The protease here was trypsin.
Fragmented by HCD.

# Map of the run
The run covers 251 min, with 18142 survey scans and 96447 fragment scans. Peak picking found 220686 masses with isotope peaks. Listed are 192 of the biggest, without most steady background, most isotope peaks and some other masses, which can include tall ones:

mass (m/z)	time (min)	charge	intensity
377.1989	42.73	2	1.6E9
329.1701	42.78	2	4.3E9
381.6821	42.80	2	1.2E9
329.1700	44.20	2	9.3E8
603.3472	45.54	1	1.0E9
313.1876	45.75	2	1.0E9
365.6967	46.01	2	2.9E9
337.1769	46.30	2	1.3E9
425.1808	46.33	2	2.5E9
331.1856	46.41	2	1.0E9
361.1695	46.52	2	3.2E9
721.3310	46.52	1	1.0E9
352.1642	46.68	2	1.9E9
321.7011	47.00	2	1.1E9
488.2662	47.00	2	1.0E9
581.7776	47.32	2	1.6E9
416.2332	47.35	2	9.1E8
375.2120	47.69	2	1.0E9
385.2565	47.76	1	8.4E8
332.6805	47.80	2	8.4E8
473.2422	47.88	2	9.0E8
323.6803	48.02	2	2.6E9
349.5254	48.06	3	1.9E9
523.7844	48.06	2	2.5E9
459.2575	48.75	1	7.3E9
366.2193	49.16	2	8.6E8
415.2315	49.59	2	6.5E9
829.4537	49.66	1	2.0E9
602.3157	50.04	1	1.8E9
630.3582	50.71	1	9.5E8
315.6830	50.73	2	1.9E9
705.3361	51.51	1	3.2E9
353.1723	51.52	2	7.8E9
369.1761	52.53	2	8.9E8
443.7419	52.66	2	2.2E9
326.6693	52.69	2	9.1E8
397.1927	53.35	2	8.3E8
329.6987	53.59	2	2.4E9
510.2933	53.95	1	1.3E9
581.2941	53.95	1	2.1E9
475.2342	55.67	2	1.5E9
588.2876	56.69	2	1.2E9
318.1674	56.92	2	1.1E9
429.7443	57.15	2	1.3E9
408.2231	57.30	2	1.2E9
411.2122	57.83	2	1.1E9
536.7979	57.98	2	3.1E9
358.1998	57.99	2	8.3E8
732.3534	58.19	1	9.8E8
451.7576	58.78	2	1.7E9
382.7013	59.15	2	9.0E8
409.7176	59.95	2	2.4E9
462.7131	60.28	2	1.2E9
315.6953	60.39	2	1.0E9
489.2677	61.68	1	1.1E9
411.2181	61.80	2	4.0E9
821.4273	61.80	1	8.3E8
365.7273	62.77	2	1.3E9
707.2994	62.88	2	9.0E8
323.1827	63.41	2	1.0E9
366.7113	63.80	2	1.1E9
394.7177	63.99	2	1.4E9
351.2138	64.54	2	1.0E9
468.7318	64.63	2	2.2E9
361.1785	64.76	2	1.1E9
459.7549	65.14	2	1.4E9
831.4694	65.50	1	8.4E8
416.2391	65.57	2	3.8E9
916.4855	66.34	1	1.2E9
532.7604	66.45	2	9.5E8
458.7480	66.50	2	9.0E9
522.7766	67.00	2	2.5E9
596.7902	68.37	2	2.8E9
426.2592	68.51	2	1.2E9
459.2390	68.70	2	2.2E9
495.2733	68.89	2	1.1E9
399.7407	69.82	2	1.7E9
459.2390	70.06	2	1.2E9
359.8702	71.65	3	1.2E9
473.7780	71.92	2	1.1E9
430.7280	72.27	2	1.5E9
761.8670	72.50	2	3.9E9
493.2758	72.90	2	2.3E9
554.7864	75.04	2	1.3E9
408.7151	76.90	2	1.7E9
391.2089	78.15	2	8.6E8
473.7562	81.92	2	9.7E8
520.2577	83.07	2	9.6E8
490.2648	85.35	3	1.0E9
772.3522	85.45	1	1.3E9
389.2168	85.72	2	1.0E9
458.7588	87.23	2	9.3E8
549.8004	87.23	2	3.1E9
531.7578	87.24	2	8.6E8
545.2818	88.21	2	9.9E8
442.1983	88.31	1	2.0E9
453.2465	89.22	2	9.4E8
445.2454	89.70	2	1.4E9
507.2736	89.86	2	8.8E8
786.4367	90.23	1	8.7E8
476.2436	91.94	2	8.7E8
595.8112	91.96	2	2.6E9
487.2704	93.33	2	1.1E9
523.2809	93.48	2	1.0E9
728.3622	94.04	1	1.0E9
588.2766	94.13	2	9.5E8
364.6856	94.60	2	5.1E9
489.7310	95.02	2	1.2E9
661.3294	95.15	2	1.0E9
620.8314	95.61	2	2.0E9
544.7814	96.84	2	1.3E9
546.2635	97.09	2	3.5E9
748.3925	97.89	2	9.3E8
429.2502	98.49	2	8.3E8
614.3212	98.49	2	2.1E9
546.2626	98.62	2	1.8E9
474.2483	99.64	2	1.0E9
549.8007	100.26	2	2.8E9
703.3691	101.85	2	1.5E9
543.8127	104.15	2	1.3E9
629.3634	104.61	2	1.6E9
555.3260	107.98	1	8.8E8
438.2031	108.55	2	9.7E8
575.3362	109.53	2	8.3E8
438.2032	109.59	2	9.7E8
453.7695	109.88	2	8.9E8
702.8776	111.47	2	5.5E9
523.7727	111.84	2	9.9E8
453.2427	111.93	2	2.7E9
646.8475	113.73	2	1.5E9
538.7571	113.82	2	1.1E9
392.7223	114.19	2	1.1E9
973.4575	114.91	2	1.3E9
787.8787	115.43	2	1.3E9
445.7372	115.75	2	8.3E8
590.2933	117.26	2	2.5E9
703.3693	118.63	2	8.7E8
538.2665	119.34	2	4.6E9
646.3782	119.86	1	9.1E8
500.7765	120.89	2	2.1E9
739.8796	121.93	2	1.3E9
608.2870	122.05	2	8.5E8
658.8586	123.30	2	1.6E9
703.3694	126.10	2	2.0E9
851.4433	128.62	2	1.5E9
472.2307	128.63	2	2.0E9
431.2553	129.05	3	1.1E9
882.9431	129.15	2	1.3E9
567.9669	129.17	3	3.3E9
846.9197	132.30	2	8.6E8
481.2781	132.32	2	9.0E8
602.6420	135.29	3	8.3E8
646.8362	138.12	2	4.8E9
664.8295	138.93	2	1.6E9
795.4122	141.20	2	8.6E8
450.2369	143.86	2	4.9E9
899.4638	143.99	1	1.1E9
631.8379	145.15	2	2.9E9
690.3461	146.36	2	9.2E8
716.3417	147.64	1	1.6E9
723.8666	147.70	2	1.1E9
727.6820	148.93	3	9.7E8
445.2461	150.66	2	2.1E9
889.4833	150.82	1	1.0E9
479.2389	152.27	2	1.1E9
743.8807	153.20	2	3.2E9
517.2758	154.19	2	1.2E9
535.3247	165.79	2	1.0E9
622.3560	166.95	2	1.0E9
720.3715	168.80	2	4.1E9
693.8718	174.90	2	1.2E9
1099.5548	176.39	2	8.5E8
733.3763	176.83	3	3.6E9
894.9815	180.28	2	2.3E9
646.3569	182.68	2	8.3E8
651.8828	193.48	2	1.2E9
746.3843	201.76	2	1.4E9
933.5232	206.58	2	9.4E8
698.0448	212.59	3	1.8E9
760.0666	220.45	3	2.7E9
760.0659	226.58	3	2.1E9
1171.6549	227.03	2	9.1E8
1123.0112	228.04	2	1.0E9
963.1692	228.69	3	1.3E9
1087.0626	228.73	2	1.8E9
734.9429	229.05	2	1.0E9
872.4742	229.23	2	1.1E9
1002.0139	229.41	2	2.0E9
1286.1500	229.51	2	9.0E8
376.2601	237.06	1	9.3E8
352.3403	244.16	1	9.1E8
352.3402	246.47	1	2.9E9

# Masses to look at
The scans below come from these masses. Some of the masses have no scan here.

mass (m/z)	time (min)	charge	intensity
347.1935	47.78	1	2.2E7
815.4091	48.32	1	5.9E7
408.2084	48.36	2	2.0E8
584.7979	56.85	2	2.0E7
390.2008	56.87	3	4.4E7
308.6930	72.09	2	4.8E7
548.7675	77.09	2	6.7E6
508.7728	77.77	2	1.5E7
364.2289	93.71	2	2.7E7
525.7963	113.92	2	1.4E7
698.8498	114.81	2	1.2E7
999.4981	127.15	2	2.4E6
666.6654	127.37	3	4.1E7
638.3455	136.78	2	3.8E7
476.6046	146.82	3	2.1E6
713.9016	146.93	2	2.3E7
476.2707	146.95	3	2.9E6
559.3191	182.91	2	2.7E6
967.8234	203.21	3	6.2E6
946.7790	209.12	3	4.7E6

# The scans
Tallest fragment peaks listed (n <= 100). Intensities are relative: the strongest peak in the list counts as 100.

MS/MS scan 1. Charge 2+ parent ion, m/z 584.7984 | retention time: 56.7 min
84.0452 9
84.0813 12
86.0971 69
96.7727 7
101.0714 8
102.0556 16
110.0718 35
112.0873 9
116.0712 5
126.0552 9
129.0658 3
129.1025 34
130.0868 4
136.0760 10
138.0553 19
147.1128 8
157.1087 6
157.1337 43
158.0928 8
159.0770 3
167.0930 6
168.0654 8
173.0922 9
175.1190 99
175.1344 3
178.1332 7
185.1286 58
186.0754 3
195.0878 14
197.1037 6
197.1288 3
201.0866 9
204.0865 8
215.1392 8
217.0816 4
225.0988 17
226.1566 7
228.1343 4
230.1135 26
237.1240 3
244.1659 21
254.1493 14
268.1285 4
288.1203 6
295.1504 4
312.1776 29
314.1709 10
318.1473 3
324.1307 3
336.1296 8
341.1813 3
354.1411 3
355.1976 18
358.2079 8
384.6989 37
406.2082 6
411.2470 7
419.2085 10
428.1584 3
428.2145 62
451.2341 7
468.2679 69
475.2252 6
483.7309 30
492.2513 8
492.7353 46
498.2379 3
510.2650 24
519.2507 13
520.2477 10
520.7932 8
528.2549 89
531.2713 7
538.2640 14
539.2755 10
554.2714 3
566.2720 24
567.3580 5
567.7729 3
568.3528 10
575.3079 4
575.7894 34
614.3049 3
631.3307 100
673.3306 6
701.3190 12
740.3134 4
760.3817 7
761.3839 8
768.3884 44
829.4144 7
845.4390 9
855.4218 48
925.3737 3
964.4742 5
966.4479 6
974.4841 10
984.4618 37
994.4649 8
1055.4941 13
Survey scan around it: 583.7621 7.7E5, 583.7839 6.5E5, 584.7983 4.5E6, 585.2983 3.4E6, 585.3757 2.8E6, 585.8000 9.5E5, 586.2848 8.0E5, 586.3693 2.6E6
What each peak is: y1 +R 175.1190; y2 +H 312.1776; y3 +V 411.2470; y4 +G 468.2679; y5 +Y 631.3307; y6 +H 768.3884; y6^2 384.6989; y7 +S 855.4218; y7^2 428.2145; y8 +E 984.4618; y8^2 492.7353; y9 +A 1055.4941; y9^2 528.2549; b2 +LA 185.1286; b3 +E 314.1709; b5 +SH 538.2640; b6 +Y 701.3190; b9 +GVH 994.4649; y1-H2O 157.1087; y1-NH3 158.0928; y2-NH3 295.1504; y5-NH3 614.3049; y7-H2O^2 419.2085; y8-H2O 966.4479; y8-H2O^2 483.7309; y9-H2O^2 519.2507; b5-H2O 520.2477; a2 157.1337; a5 510.2650; a6 673.3306; precursor-H2O^2 575.7894; int(AE-CO) 173.0922; int(SH-CO) 197.1037; int(AE) 201.0866; int(ES) 217.0816; int(SH) 225.0988; int(AES) 288.1203; int(ESH-H2O) 336.1296; int(ESH) 354.1411; imm E-H2O 84.0452; imm L/I 86.0971; imm E 102.0556; imm H 110.0718; imm R-NH3 112.0873; imm Y 136.0760
Suggested sequence: LAESHYGVHR
Match confidence: 0.99
Competing matches: none

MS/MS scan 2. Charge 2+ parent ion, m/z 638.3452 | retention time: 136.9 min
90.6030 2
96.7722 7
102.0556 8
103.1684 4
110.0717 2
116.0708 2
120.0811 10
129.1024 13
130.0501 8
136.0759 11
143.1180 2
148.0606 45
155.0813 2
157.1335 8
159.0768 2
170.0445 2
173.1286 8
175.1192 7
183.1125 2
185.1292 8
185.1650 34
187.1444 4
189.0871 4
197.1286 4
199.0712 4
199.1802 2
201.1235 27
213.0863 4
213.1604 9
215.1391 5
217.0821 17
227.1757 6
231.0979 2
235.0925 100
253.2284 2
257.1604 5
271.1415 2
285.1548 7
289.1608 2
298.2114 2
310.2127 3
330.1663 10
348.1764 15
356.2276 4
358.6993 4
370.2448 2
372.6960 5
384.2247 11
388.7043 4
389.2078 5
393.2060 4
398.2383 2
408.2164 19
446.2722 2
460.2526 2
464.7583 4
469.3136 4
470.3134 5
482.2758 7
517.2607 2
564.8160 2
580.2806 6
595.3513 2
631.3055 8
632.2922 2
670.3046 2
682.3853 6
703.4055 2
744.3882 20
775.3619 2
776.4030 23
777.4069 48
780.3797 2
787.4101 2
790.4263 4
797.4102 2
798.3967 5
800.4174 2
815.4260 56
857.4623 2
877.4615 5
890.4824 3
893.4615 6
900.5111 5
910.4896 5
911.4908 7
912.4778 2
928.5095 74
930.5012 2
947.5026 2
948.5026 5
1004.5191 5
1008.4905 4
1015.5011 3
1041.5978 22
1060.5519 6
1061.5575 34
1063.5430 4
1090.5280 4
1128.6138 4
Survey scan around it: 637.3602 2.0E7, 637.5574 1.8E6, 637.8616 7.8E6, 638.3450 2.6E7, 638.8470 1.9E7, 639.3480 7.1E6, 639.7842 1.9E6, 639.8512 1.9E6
What each peak is: y1 +E 148.0606; y2 +S 235.0925; y3 +L 348.1764; y10 1060.5519; b5 517.2607; b6 +N 631.3055; b7 +I 744.3882; b7^2 372.6960; b8 +A 815.4260; b8^2 408.2164; b9 +I 928.5095; b9^2 464.7583; b10 +L 1041.5978; b11^2 +S 564.8160; y1-H2O 130.0501; y2-H2O 217.0821; y3-H2O 330.1663; b8-H2O 797.4102; b8-NH3 798.3967; b9-NH3 911.4908; a9 900.5111; int(IA-CO) 157.1335; int(SA) 159.0768; int(LS-CO) 173.1286; int(LS-H2O) 183.1125; int(IA) 185.1292; int(IL-CO) 199.1802; int(LS) 201.1235; int(TE-H2O) 213.0863; int(IL) 227.1757; int(TE) 231.0979; int(IAI) 298.2114; imm E 102.0556
Suggested sequence: KSATENIAILSE
Match confidence: 0.99
Competing matches: none

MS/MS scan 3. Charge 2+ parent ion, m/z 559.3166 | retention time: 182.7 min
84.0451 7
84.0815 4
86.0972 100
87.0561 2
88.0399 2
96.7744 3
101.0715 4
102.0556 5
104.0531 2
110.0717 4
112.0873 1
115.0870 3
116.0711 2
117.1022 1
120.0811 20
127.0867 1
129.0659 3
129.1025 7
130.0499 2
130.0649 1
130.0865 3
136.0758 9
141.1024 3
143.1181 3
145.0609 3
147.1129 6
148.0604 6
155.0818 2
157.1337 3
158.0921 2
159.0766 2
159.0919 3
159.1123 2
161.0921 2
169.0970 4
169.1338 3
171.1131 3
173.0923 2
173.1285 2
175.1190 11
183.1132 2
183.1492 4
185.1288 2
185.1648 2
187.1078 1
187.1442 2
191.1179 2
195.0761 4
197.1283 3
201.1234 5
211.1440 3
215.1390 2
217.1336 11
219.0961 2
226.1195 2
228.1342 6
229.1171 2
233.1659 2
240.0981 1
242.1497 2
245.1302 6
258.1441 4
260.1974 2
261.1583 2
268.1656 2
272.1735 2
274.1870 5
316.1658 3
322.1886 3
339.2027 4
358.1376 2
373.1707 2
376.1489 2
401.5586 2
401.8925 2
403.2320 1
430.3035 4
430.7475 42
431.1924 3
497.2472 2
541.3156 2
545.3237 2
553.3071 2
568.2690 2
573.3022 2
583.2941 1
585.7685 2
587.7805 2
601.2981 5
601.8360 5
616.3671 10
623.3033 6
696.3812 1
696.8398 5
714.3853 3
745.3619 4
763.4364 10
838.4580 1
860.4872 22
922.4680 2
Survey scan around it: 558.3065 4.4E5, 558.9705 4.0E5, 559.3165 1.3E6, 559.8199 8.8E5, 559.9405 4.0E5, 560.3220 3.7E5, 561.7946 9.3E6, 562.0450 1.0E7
What each peak is: y1 +K 147.1129; y2 +I 260.1974; y4 +GL 430.3035; y6 +AD 616.3671; y7 +F 763.4364; y8 +P 860.4872; y8^2 430.7475; b2 +SG 145.0609; b3 +I 258.1441; b6 +PFA 573.3022; y1-H2O 129.1025; y1-NH3 130.0865; int(GI-CO) 143.1181; int(GI) 171.1131; int(IP-CO) 183.1492; int(IP) 211.1440; int(PF-CO) 217.1336; int(PF) 245.1302; int(GIP) 268.1656; int(PFA) 316.1658; int(PFAD) 431.1924; int(PFADGL) 601.2981; imm K-NH3 84.0815; imm L/I 86.0972; imm D 88.0399; imm F 120.0811
Suggested sequence: SGIPFADGLIK
Match confidence: 0.99
Competing matches: none

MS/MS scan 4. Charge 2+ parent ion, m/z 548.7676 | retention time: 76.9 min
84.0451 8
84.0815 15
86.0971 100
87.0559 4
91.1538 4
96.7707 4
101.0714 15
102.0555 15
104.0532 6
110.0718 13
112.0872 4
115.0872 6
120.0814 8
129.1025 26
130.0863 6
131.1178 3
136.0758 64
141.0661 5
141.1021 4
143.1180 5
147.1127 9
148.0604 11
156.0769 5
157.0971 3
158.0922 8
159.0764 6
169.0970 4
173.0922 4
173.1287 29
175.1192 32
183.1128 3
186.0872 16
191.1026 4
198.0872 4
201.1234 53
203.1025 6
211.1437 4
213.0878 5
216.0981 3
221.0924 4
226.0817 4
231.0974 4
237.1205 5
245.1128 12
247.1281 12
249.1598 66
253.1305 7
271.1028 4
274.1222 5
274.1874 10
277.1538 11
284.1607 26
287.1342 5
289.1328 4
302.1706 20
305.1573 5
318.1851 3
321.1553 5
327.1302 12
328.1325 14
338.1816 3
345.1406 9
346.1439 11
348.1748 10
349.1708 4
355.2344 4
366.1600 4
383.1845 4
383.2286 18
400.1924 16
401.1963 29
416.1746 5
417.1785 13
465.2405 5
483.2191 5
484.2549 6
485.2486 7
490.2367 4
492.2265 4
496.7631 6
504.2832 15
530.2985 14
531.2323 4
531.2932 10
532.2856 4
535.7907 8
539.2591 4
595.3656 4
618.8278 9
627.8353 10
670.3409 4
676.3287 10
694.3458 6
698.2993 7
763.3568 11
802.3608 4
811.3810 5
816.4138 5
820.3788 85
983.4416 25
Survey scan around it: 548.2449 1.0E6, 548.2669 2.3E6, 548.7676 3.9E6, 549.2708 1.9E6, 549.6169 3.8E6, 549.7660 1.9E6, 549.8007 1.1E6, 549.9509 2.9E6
What each peak is: y1 +R 175.1192; y2 +V 274.1874; y4 +TE 504.2832; y6 +GD 676.3287; y7 +S 763.3568; y8 +G 820.3788; y9 +Y 983.4416; y9^2 492.2265; b2 +IY 277.1538; y1-NH3 158.0922; y8-H2O 802.3608; y9-H2O^2 483.2191; a2 249.1598; imm E-H2O 84.0451; imm L/I 86.0971; imm E 102.0555; imm R-NH3 112.0872; imm Y 136.0758
Suggested sequence: IYGSGDTEVR
Match confidence: 0.95
Competing matches: none

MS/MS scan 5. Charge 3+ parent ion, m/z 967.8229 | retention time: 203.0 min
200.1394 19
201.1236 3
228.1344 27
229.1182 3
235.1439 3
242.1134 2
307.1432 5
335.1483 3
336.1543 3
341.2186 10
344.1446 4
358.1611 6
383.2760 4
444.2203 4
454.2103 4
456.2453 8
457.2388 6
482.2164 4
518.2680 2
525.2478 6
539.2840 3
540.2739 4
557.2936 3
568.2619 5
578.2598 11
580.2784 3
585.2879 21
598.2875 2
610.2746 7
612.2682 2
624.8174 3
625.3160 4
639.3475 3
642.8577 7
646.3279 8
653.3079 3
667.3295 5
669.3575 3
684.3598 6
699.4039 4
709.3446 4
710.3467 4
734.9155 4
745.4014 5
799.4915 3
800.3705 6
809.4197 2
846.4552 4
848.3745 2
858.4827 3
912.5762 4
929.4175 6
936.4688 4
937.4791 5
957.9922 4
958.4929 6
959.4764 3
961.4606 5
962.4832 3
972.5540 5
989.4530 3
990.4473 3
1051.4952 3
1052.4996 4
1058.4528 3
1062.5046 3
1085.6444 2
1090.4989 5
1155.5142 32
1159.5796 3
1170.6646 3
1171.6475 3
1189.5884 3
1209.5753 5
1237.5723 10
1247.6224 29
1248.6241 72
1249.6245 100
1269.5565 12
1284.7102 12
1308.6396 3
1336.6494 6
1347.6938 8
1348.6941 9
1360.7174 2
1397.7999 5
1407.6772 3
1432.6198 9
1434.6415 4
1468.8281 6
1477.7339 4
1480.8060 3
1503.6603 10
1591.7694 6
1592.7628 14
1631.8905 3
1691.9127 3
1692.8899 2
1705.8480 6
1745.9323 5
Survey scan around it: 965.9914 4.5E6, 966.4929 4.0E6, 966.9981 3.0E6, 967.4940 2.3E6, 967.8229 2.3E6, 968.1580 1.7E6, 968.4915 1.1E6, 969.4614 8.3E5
What each peak is: y2 +C[Carbamidomethyl]K 307.1432; y3 +F 454.2103; y4 +A 525.2478; y5 +Q 653.3079; y6 +F 800.3705; y7 +E 929.4175; y8 +E 1058.4528; y9 +P 1155.5142; y9^2 578.2598; y10 +N 1269.5565; y11 +Y 1432.6198; y12 +A 1503.6603; y20^2 1051.4952; b3 +IIR 383.2760; b7 799.4915; b8 +L 912.5762; b12 1170.6646; b14 +GG 1284.7102; b14^2 642.8577; b15 +I 1397.7999; b15^2 699.4039; b16 +A 1468.8281; b16^2 734.9155; b17 +Y 1631.8905; b18 +N 1745.9323; int(LGG) 228.1344
Suggested sequence: IIRPAFTLGGSGGGIAYNPEEFQAFC[Carbamidomethyl]K at M+1
Match confidence: 0.99
Competing matches: none

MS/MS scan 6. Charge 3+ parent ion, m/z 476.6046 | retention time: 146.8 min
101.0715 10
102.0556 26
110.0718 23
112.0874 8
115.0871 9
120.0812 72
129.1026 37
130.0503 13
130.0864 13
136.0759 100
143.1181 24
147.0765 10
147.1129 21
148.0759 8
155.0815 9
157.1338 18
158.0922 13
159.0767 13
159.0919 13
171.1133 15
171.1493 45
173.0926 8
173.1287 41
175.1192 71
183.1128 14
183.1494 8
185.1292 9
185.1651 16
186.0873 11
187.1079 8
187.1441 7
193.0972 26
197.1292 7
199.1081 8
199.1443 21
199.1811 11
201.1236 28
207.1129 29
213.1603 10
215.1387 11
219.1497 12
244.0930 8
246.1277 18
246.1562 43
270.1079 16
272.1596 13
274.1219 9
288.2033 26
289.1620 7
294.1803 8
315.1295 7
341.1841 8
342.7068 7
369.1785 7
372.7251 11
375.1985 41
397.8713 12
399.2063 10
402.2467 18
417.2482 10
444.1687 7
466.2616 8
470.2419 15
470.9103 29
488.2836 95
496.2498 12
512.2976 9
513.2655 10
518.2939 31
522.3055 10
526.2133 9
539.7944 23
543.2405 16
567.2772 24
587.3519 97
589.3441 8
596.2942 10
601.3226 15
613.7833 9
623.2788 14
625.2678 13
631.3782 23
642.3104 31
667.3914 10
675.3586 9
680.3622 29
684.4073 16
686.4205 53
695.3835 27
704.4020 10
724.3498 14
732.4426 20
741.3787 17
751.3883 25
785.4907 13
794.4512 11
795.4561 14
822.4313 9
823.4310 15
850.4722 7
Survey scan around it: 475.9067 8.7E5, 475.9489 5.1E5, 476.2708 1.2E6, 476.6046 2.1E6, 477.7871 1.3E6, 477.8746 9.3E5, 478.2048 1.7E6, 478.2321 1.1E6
What each peak is: y1 +R 175.1192; y2 +A 246.1562; y3 +E 375.1985; y4 +L 488.2836; y5 +V 587.3519; y5^2 294.1803; y6 +V 686.4205; y7 +V 785.4907; b2 +VV 199.1443; b5 +ANE 513.2655; b6 +E 642.3104; b7 +V 741.3787; y1-NH3 158.0922; b7-NH3 724.3498; b8-H2O 822.4313; a2 171.1493; int(ANE) 315.1295; imm E 102.0556; imm R-NH3 112.0874; b8-H2O M+1 823.4310
Suggested sequence: VVANEEVVVLEAR at M+1
Match confidence: 0.99
Competing matches: none

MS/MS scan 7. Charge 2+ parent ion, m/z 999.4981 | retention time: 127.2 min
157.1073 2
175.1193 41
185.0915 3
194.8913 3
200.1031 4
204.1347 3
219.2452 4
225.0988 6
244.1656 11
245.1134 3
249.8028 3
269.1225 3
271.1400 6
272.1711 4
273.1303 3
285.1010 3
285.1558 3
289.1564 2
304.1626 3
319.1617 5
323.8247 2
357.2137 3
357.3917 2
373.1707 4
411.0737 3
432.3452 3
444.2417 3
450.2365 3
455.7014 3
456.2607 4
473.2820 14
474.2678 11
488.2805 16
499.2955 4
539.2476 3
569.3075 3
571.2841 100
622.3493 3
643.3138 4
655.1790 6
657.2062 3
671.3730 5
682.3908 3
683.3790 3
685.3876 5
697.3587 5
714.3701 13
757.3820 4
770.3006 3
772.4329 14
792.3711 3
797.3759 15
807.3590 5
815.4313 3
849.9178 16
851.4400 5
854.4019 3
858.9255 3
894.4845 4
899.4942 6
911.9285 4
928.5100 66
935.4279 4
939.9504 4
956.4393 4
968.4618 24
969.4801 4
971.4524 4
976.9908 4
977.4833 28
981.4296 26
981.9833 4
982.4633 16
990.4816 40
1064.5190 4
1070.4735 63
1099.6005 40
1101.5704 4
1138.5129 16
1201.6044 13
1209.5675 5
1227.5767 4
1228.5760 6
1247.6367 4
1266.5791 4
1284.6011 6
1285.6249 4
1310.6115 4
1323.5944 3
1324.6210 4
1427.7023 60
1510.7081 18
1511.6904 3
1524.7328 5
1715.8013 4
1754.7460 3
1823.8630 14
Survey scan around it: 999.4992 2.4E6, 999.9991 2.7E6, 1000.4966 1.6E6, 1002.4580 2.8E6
What each peak is: y1 +R 175.1193; y2 +E 304.1626; y4 +AI 488.2805; y6 +PE 714.3701; y7 +T 815.4313; y8 +L 928.5100; y11 +TGD 1201.6044; y13 +PE 1427.7023; y15^2 +RD 849.9178; b4 456.2607; b5 +D 571.2841; b7 +PE 797.3759; b10 +TGD 1070.4735; b12 +LT 1284.6011; b14 +PE 1510.7081; b17 +AIE 1823.8630; y1-H2O 157.1073; y6-NH3 697.3587; y14-H2O 1524.7328; b12-H2O 1266.5791; precursor-H2O^2 990.4816
Suggested sequence: LGERDPETGDLTPEAIER
Match confidence: 0.99
Competing matches: none

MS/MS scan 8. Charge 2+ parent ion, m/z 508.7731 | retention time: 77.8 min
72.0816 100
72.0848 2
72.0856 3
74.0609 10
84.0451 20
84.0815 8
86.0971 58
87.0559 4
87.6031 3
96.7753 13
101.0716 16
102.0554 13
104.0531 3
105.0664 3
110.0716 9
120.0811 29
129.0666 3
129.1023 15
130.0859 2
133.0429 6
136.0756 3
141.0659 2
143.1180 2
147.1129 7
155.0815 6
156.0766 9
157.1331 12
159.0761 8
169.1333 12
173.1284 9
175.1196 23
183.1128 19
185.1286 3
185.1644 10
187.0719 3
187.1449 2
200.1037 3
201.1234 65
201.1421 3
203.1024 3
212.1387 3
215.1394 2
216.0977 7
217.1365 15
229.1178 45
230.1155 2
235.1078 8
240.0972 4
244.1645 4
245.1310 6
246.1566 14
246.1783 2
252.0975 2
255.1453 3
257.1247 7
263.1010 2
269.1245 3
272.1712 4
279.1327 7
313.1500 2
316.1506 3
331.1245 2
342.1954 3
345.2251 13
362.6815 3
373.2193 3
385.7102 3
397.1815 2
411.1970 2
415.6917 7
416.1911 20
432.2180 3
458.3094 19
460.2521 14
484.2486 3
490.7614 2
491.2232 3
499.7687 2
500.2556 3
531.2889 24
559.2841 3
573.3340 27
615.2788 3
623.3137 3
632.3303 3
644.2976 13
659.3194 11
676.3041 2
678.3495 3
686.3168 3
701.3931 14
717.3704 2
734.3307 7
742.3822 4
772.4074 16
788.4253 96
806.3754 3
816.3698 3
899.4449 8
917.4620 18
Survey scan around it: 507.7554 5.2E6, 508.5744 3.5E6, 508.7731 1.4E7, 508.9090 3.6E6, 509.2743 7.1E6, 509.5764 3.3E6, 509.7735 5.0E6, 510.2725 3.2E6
What each peak is: y1 +R 175.1196; y2 +A 246.1566; y3 +V 345.2251; y4 +L 458.3094; y5 +D 573.3340; y6 +Q 701.3931; y7 +S 788.4253; y8 +E 917.4620; b2 +VE 229.1178; b3 +S 316.1506; y6-H2O^2 342.1954; y7-H2O^2 385.7102; a2 201.1234; precursor-H2O^2 499.7687; precursor-NH3^2 500.2556; int(SQ) 216.0977; int(SQD) 331.1245; imm V 72.0816; imm E-H2O 84.0451; imm L/I 86.0971; imm Q 101.0716; imm E 102.0554
Suggested sequence: VESQDLVAR
Match confidence: 0.99
Competing matches: none

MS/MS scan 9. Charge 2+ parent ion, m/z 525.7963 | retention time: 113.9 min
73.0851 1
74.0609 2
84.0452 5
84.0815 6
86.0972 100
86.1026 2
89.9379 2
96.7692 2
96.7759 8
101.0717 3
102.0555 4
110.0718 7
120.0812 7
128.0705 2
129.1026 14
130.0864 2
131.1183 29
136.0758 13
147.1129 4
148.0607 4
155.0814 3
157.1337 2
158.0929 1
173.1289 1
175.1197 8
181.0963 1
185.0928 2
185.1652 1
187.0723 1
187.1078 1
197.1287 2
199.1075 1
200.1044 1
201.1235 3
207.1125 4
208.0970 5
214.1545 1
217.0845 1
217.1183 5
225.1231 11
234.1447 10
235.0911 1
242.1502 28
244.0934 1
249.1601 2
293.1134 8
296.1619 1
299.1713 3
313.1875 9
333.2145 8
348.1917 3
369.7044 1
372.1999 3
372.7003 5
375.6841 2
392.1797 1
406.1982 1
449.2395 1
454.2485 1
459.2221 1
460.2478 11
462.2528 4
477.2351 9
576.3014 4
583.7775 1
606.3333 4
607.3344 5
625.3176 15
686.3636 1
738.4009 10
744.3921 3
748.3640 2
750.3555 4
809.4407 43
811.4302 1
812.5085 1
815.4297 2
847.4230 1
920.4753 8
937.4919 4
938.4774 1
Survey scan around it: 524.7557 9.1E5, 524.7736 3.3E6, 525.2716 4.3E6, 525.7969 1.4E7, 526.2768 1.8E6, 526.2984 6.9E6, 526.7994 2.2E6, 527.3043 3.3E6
What each peak is: y1 +K 147.1129; y2 +S 234.1447; y3 +V 333.2145; y4 +E 462.2528; y5 +Y 625.3176; y6 +I 738.4009; y6^2 369.7044; y7 +A 809.4407; y8 +Q 937.4919; b2 +LQ 242.1502; b3 +A 313.1875; y1-H2O 129.1026; y1-NH3 130.0864; y2-NH3 217.1183; y8-NH3 920.4753; y8-H2O^2 460.2478; b2-NH3 225.1231; b3-NH3 296.1619; a2 214.1545; int(VS) 187.1078; int(QA) 200.1044; int(YE) 293.1134; int(AIY) 348.1917; int(YEV) 392.1797; int(IYE) 406.1982; int(AIYE) 477.2351; imm E-H2O 84.0452; imm K-NH3 84.0815; imm L/I 86.0972; imm Q 101.0717; imm E 102.0555; imm Y 136.0758
Suggested sequence: LQAIYEVSK
Match confidence: 0.99
Competing matches: none

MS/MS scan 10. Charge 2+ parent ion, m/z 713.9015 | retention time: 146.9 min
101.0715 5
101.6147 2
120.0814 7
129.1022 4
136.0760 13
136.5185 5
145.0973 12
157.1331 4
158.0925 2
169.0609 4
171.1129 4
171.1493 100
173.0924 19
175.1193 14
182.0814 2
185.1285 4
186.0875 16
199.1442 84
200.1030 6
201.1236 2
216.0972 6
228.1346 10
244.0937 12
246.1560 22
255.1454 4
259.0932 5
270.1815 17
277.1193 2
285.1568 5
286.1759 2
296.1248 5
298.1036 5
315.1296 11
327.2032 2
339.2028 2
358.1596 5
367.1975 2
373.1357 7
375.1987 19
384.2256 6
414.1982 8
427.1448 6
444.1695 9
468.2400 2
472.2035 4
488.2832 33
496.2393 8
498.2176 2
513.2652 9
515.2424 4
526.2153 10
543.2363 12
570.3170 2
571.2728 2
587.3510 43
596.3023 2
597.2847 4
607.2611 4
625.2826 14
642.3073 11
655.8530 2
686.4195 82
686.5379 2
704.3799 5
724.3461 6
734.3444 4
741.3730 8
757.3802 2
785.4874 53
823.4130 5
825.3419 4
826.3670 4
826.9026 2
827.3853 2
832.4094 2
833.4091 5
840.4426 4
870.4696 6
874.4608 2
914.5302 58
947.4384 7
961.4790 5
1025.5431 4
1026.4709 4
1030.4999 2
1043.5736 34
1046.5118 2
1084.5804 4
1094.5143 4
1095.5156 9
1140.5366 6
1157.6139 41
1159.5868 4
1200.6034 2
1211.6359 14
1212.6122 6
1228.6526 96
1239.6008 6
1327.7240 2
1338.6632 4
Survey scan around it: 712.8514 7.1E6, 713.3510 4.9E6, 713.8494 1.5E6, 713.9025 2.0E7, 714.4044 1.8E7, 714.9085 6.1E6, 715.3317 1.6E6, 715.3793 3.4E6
What each peak is: y1 +R 175.1193; y2 +A 246.1560; y3 +E 375.1987; y4 +L 488.2832; y5 +V 587.3510; y6 +V 686.4195; y7 +V 785.4874; y8 +E 914.5302; y9 +E 1043.5736; y10 +N 1157.6139; y11 +A 1228.6526; y12 +V 1327.7240; b2 +VV 199.1442; b3 +A 270.1815; b4 +N 384.2256; b5 +E 513.2652; b6 +E 642.3073; b7 +V 741.3730; b8 +V 840.4426; y1-NH3 158.0925; y11-NH3 1211.6359; y12-NH3^2 655.8530; b4-NH3 367.1975; b5-NH3 496.2393; b6-NH3 625.2826; b7-NH3 724.3461; b8-NH3 823.4130; a2 171.1493; int(VA) 171.1129; int(AN) 186.0875; int(NE-CO) 216.0972; int(NE) 244.0937; int(EE) 259.0932; int(VAN) 285.1568; int(ANE) 315.1296; int(EEV) 358.1596; int(NEE) 373.1357; int(VANE) 414.1982; int(ANEE) 444.1695; int(NEEV) 472.2035
Suggested sequence: VVANEEVVVLEAR
Match confidence: 0.99
Competing matches: none

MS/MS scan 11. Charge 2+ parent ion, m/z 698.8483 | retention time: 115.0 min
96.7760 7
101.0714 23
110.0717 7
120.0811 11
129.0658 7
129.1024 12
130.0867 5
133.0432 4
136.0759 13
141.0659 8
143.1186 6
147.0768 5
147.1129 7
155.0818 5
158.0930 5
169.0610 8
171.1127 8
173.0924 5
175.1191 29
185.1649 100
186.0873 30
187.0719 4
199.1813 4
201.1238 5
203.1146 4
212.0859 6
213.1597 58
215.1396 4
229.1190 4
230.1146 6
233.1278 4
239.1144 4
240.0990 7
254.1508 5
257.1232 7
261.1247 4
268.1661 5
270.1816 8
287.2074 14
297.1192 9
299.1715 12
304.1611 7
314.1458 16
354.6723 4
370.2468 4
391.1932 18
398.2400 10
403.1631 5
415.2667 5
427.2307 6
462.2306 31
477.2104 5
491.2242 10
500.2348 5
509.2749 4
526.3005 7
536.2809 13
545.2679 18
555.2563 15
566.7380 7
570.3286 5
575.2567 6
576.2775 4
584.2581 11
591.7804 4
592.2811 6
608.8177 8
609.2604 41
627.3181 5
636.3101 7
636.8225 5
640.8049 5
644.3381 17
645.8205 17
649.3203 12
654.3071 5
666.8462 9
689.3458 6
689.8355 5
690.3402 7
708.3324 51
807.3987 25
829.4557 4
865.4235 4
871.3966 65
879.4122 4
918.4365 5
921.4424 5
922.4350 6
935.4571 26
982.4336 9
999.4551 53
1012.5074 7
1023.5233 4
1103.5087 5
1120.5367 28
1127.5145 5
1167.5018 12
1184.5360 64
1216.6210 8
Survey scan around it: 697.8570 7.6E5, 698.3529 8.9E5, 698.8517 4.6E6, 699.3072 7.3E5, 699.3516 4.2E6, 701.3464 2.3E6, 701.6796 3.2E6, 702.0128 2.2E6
What each peak is: y1 +R 175.1191; y2 +E 304.1611; y3 +S 391.1932; y4 +A 462.2306; y5 +M[Oxidation] 609.2604; y8 +NYI 999.4551; y8^2 500.2348; y9 +Q 1127.5145; y10 +G 1184.5360; y11^2 +L 649.3203; b2 +VL 213.1597; b3 +G 270.1816; b4 +Q 398.2400; b8 935.4571; y1-NH3 158.0930; y5-CH4SO 545.2679; y8-NH3 982.4336; y8-H2O^2 491.2242; y9-H2O^2 555.2563; y10-CH4SO 1120.5367; y10-NH3 1167.5018; y10-NH3^2 584.2581; y11-NH3^2 640.8049; b8-NH3 918.4365; a2 185.1649; a4 370.2468; precursor-CH4SO^2 666.8462; precursor-NH3^2 690.3402; int(LG-CO) 143.1186; int(LG) 171.1127; int(GQ) 186.0873; int(IM[Oxidation]) 261.1247; int(LGQ) 299.1715; imm Q 101.0714; imm Y 136.0759
Suggested sequence: VLGQNYIM[Oxidation]ASER
Match confidence: 0.70
Competing matches: other (prob. 0.30)

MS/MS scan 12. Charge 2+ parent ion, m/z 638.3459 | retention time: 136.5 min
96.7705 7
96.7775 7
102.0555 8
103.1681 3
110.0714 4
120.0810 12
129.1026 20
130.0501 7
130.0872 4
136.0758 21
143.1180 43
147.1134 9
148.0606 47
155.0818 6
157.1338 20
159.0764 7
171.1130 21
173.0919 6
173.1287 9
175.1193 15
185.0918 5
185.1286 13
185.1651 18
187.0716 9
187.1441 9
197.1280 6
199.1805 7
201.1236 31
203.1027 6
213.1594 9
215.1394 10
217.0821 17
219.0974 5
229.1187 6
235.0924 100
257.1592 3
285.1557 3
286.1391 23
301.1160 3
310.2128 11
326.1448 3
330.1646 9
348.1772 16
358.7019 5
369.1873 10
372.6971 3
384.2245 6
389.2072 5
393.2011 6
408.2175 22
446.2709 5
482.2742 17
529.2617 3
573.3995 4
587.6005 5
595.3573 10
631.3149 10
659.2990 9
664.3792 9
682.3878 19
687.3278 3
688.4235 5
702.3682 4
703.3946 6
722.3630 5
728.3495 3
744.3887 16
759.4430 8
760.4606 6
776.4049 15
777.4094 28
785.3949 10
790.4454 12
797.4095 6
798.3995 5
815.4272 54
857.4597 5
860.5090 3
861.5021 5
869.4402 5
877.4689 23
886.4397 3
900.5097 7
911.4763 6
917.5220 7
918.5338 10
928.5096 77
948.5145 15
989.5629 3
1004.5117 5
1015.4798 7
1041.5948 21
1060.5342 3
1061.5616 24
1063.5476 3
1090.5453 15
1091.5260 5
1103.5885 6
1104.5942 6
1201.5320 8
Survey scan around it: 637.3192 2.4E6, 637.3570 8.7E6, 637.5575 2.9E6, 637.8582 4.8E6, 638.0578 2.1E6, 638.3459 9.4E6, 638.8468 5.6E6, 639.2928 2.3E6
The same precursor as scan 2 and at about the same time. Recurring here: that scan's b7^2, b8, b8^2, b9, b10, y1, y2 and y3.
What each peak is: y1 +E 148.0606; y2 +S 235.0924; y3 +L 348.1772; b7 744.3887; b7^2 372.6971; b8 +A 815.4272; b8^2 408.2175; b9 +I 928.5096; b10 +L 1041.5948; y1-H2O 130.0501; y2-H2O 217.0821; y3-H2O 330.1646; b8-H2O 797.4095; b8-NH3 798.3995; b9-NH3 911.4763; a9 900.5097; imm E 102.0555
Suggested sequence: KSATENIAILSE
Match confidence: 0.99
Competing matches: none

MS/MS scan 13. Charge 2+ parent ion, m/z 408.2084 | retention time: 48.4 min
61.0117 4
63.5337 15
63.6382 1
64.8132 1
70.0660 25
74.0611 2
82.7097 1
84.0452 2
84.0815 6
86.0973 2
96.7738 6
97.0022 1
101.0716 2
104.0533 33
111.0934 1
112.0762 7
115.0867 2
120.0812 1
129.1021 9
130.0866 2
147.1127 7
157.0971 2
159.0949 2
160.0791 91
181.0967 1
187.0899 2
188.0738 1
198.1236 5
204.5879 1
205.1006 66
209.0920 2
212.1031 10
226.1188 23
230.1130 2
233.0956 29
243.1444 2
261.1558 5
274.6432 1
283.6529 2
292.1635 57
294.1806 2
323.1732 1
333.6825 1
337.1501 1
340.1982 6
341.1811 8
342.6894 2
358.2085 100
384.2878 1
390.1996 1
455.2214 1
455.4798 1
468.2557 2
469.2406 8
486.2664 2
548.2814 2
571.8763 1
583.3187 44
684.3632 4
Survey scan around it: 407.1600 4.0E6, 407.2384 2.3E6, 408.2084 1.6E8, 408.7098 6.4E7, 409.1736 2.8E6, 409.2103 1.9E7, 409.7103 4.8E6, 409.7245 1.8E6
What each peak is: y1 +K 147.1127; y2 +N 261.1558; y3 +P 358.2085; y4 +Q 486.2664; y5 +P 583.3187; y5^2 292.1635; y6 +T 684.3632; y6^2 342.6894; b2 +MT 233.0956; y1-H2O 129.1021; y1-NH3 130.0866; y2-H2O 243.1444; y3-H2O 340.1982; y3-NH3 341.1811; y4-H2O 468.2557; y4-NH3 469.2406; y5-NH3^2 283.6529; y6-H2O^2 333.6825; a2 205.1006; int(PQ-CO) 198.1236; int(PN) 212.1031; int(PQ) 226.1188; int(PQP) 323.1732; imm P 70.0660; imm T 74.0611; imm Q-NH3 84.0452; imm K-NH3 84.0815; imm Q 101.0716; imm M 104.0533
Suggested sequence: MTPQPNK
Match confidence: 0.99
Competing matches: none

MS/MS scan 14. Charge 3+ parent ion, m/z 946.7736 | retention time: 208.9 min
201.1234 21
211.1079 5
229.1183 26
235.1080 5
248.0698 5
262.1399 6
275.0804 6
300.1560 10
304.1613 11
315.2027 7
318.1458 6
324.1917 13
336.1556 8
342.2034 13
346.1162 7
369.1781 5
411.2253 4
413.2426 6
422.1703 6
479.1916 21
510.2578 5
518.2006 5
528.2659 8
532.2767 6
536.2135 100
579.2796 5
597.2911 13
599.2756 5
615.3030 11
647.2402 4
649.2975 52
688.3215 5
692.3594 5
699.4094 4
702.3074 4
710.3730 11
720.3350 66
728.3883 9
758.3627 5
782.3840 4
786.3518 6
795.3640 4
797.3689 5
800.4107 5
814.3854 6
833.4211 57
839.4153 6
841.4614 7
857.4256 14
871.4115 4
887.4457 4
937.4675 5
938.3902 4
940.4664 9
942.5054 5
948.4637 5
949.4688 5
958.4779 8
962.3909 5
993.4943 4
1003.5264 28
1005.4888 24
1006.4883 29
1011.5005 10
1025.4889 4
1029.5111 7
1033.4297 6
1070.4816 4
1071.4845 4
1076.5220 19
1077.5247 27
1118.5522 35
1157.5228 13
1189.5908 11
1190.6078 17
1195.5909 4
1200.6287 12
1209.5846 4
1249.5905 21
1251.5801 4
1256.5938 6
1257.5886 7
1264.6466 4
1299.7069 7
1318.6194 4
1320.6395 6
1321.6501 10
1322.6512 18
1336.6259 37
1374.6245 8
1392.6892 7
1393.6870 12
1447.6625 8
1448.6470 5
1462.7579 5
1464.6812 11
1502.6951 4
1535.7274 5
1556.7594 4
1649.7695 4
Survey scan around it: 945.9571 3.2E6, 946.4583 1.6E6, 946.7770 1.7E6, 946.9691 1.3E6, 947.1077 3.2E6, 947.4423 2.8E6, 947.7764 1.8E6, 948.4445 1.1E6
What each peak is: y2 +DK 262.1399; y3 +C[Carbamidomethyl] 422.1703; y4 +G 479.1916; y5 +G 536.2135; y6 +I 649.2975; y7 +A 720.3350; y8 +L 833.4211; y10 +GL 1003.5264; y11 +D 1118.5522; y12 +M 1249.5905; y13 +S 1336.6259; y14 +Q 1464.6812; y15 +A 1535.7274; y16 +N 1649.7695; b2 +EV 229.1183; b3 +I 342.2034; b4 +A 413.2426; b5 +D 528.2659; b6 +S 615.3030; b7 +I 728.3883; b8 +E 857.4256; b9 +T 958.4779; b10 +A 1029.5111; b13 +C[Carbamidomethyl]NA 1374.6245; b14 +Q 1502.6951; y5-H2O 518.2006; y13-H2O 1318.6194; y14-NH3 1447.6625; b2-H2O 211.1079; b3-H2O 324.1917; b5-H2O 510.2578; b6-H2O 597.2911; b7-H2O 710.3730; b8-H2O 839.4153; b9-H2O 940.4664; b10-H2O 1011.5005; a2 201.1234; int(C[Carbamidomethyl]N) 275.0804; int(IAD) 300.1560; int(AC[Carbamidomethyl]N) 346.1162
Suggested sequence: EVIADSIETAC[Carbamidomethyl]NAQSMDGLLAIGGC[Carbamidomethyl]DK
Match confidence: 0.99
Competing matches: none
Probably mixed in: YATYAMLAGDTSILDER, 2+, precursor 945.45. Ions: b2 235.1080; y2 304.1613; b3 336.1556; y4 532.2767; b7 814.3854; y8 948.4637; y9 1005.4888; y10 1076.5220; y12 1320.6395

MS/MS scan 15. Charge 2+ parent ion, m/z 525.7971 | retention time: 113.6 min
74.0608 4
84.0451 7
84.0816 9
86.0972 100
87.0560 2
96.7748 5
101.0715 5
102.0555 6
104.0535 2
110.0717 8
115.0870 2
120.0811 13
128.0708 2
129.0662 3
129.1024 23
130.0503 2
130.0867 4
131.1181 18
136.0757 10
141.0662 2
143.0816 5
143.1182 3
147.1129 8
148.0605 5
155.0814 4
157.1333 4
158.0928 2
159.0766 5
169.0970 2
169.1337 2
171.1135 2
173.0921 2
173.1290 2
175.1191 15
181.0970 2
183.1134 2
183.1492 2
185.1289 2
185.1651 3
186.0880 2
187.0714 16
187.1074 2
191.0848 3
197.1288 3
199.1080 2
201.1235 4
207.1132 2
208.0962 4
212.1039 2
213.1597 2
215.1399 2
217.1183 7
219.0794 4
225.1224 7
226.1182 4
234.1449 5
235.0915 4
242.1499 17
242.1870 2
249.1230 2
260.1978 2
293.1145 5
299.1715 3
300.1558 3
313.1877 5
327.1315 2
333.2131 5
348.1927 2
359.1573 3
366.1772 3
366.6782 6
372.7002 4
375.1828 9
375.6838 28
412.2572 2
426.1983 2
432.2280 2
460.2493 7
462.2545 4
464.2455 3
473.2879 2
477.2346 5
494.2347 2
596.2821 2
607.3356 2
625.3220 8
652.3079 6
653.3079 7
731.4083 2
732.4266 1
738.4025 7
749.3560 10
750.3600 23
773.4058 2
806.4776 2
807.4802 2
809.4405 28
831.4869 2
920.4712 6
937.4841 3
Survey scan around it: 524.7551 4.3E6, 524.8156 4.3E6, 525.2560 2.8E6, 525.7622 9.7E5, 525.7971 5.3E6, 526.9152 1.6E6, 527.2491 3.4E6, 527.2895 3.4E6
Same precursor as scan 9 and at about the same time. The peaks in common include scan 9's b3, y1, y2, y3, y4, y5, y6 and y7.
What each peak is: y1 +K 147.1129; y2 +S 234.1449; y3 +V 333.2131; y4 +E 462.2545; y5 +Y 625.3220; y6 +I 738.4025; y7 +A 809.4405; b2 +LQ 242.1499; b3 +A 313.1877; y1-H2O 129.1024; y1-NH3 130.0867; y2-NH3 217.1183; y8-NH3 920.4712; y8-H2O^2 460.2493; b2-NH3 225.1224; int(AIY) 348.1927; int(AIYE) 477.2346; imm E-H2O 84.0451; imm K-NH3 84.0816; imm L/I 86.0972; imm Q 101.0715; imm E 102.0555; imm Y 136.0757
Suggested sequence: LQAIYEVSK
Match confidence: 0.99
Competing matches: none

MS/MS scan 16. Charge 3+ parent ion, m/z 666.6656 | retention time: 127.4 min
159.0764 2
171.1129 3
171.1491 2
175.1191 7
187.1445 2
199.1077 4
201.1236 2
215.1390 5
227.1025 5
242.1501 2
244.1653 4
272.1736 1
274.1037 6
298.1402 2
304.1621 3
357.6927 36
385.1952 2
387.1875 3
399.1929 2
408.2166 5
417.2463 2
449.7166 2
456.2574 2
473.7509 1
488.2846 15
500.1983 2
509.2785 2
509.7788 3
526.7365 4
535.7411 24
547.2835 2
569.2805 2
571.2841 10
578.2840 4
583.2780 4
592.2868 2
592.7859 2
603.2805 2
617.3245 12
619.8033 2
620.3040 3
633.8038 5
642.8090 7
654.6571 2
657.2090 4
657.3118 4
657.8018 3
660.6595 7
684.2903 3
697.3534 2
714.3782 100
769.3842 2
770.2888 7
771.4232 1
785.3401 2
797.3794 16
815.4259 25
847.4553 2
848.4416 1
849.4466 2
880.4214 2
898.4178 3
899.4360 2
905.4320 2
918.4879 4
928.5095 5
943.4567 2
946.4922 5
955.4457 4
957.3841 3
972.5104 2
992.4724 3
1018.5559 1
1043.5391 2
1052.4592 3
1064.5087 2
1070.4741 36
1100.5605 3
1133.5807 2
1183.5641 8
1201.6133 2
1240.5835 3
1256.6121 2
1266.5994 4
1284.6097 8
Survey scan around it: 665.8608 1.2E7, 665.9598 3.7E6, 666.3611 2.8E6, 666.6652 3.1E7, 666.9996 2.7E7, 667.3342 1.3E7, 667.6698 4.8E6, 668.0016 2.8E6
The same neutral mass as scan 7, at another charge and at about the same time. Recurring here: that scan's b12, y1, y2, y4, y6, y7, y8 and y11.
What each peak is: y1 +R 175.1191; y2 +E 304.1621; y3 +I 417.2463; y4 +A 488.2846; y5 +E 617.3245; y6 +P 714.3782; y6^2 357.6927; y7 +T 815.4259; y7^2 408.2166; y8 +L 928.5095; y9 +D 1043.5391; y10 +G 1100.5605; y11 +T 1201.6133; b2 +LG 171.1129; b4 +ER 456.2574; b5 +D 571.2841; b7 +PE 797.3794; b7^2 399.1929; b8^2 +T 449.7166; b9 +G 955.4457; b10 +D 1070.4741; b10^2 535.7411; b11 +L 1183.5641; b11^2 592.2868; b12 +T 1284.6097; b12^2 642.8090; y6-NH3 697.3534; y12-NH3^2 657.3118; y16-H2O^2 905.4320; b8-H2O 880.4214; b10-H2O 1052.4592; b10-H2O^2 526.7365; b11-H2O^2 583.2780; b12-H2O 1266.5994; b12-H2O^2 633.8038; a7 769.3842; a12 1256.6121; precursor-H2O^3 660.6595; int(TG) 159.0764; int(LT-CO) 187.1445; int(TP) 199.1077; int(LT) 215.1390; int(PE) 227.1025; int(TGD) 274.1037; int(PEA) 298.1402; int(TGDL) 387.1875; int(PETGD) 500.1983; b11^2 M+1 592.7859
Suggested sequence: LGERDPETGDLTPEAIER
Match confidence: 0.99
Competing matches: none

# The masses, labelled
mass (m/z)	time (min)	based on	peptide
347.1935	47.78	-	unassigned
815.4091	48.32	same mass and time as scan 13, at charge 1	MTPQPNK
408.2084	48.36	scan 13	MTPQPNK
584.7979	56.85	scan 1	LAESHYGVHR
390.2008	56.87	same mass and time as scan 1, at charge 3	LAESHYGVHR
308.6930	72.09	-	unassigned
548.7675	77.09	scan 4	IYGSGDTEVR
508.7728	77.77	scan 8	VESQDLVAR
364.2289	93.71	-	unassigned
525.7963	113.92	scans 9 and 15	LQAIYEVSK
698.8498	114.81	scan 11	VLGQNYIM[Oxidation]ASER (uncertain)
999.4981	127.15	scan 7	LGERDPETGDLTPEAIER
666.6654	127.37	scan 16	LGERDPETGDLTPEAIER
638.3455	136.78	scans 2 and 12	KSATENIAILSE
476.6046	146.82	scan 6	VVANEEVVVLEAR at M+1
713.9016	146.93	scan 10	VVANEEVVVLEAR
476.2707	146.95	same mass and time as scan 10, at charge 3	VVANEEVVVLEAR
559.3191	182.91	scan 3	SGIPFADGLIK
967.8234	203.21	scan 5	IIRPAFTLGGSGGGIAYNPEEFQAFC[Carbamidomethyl]K at M+1
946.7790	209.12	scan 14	EVIADSIETAC[Carbamidomethyl]NAQSMDGLLAIGGC[Carbamidomethyl]DK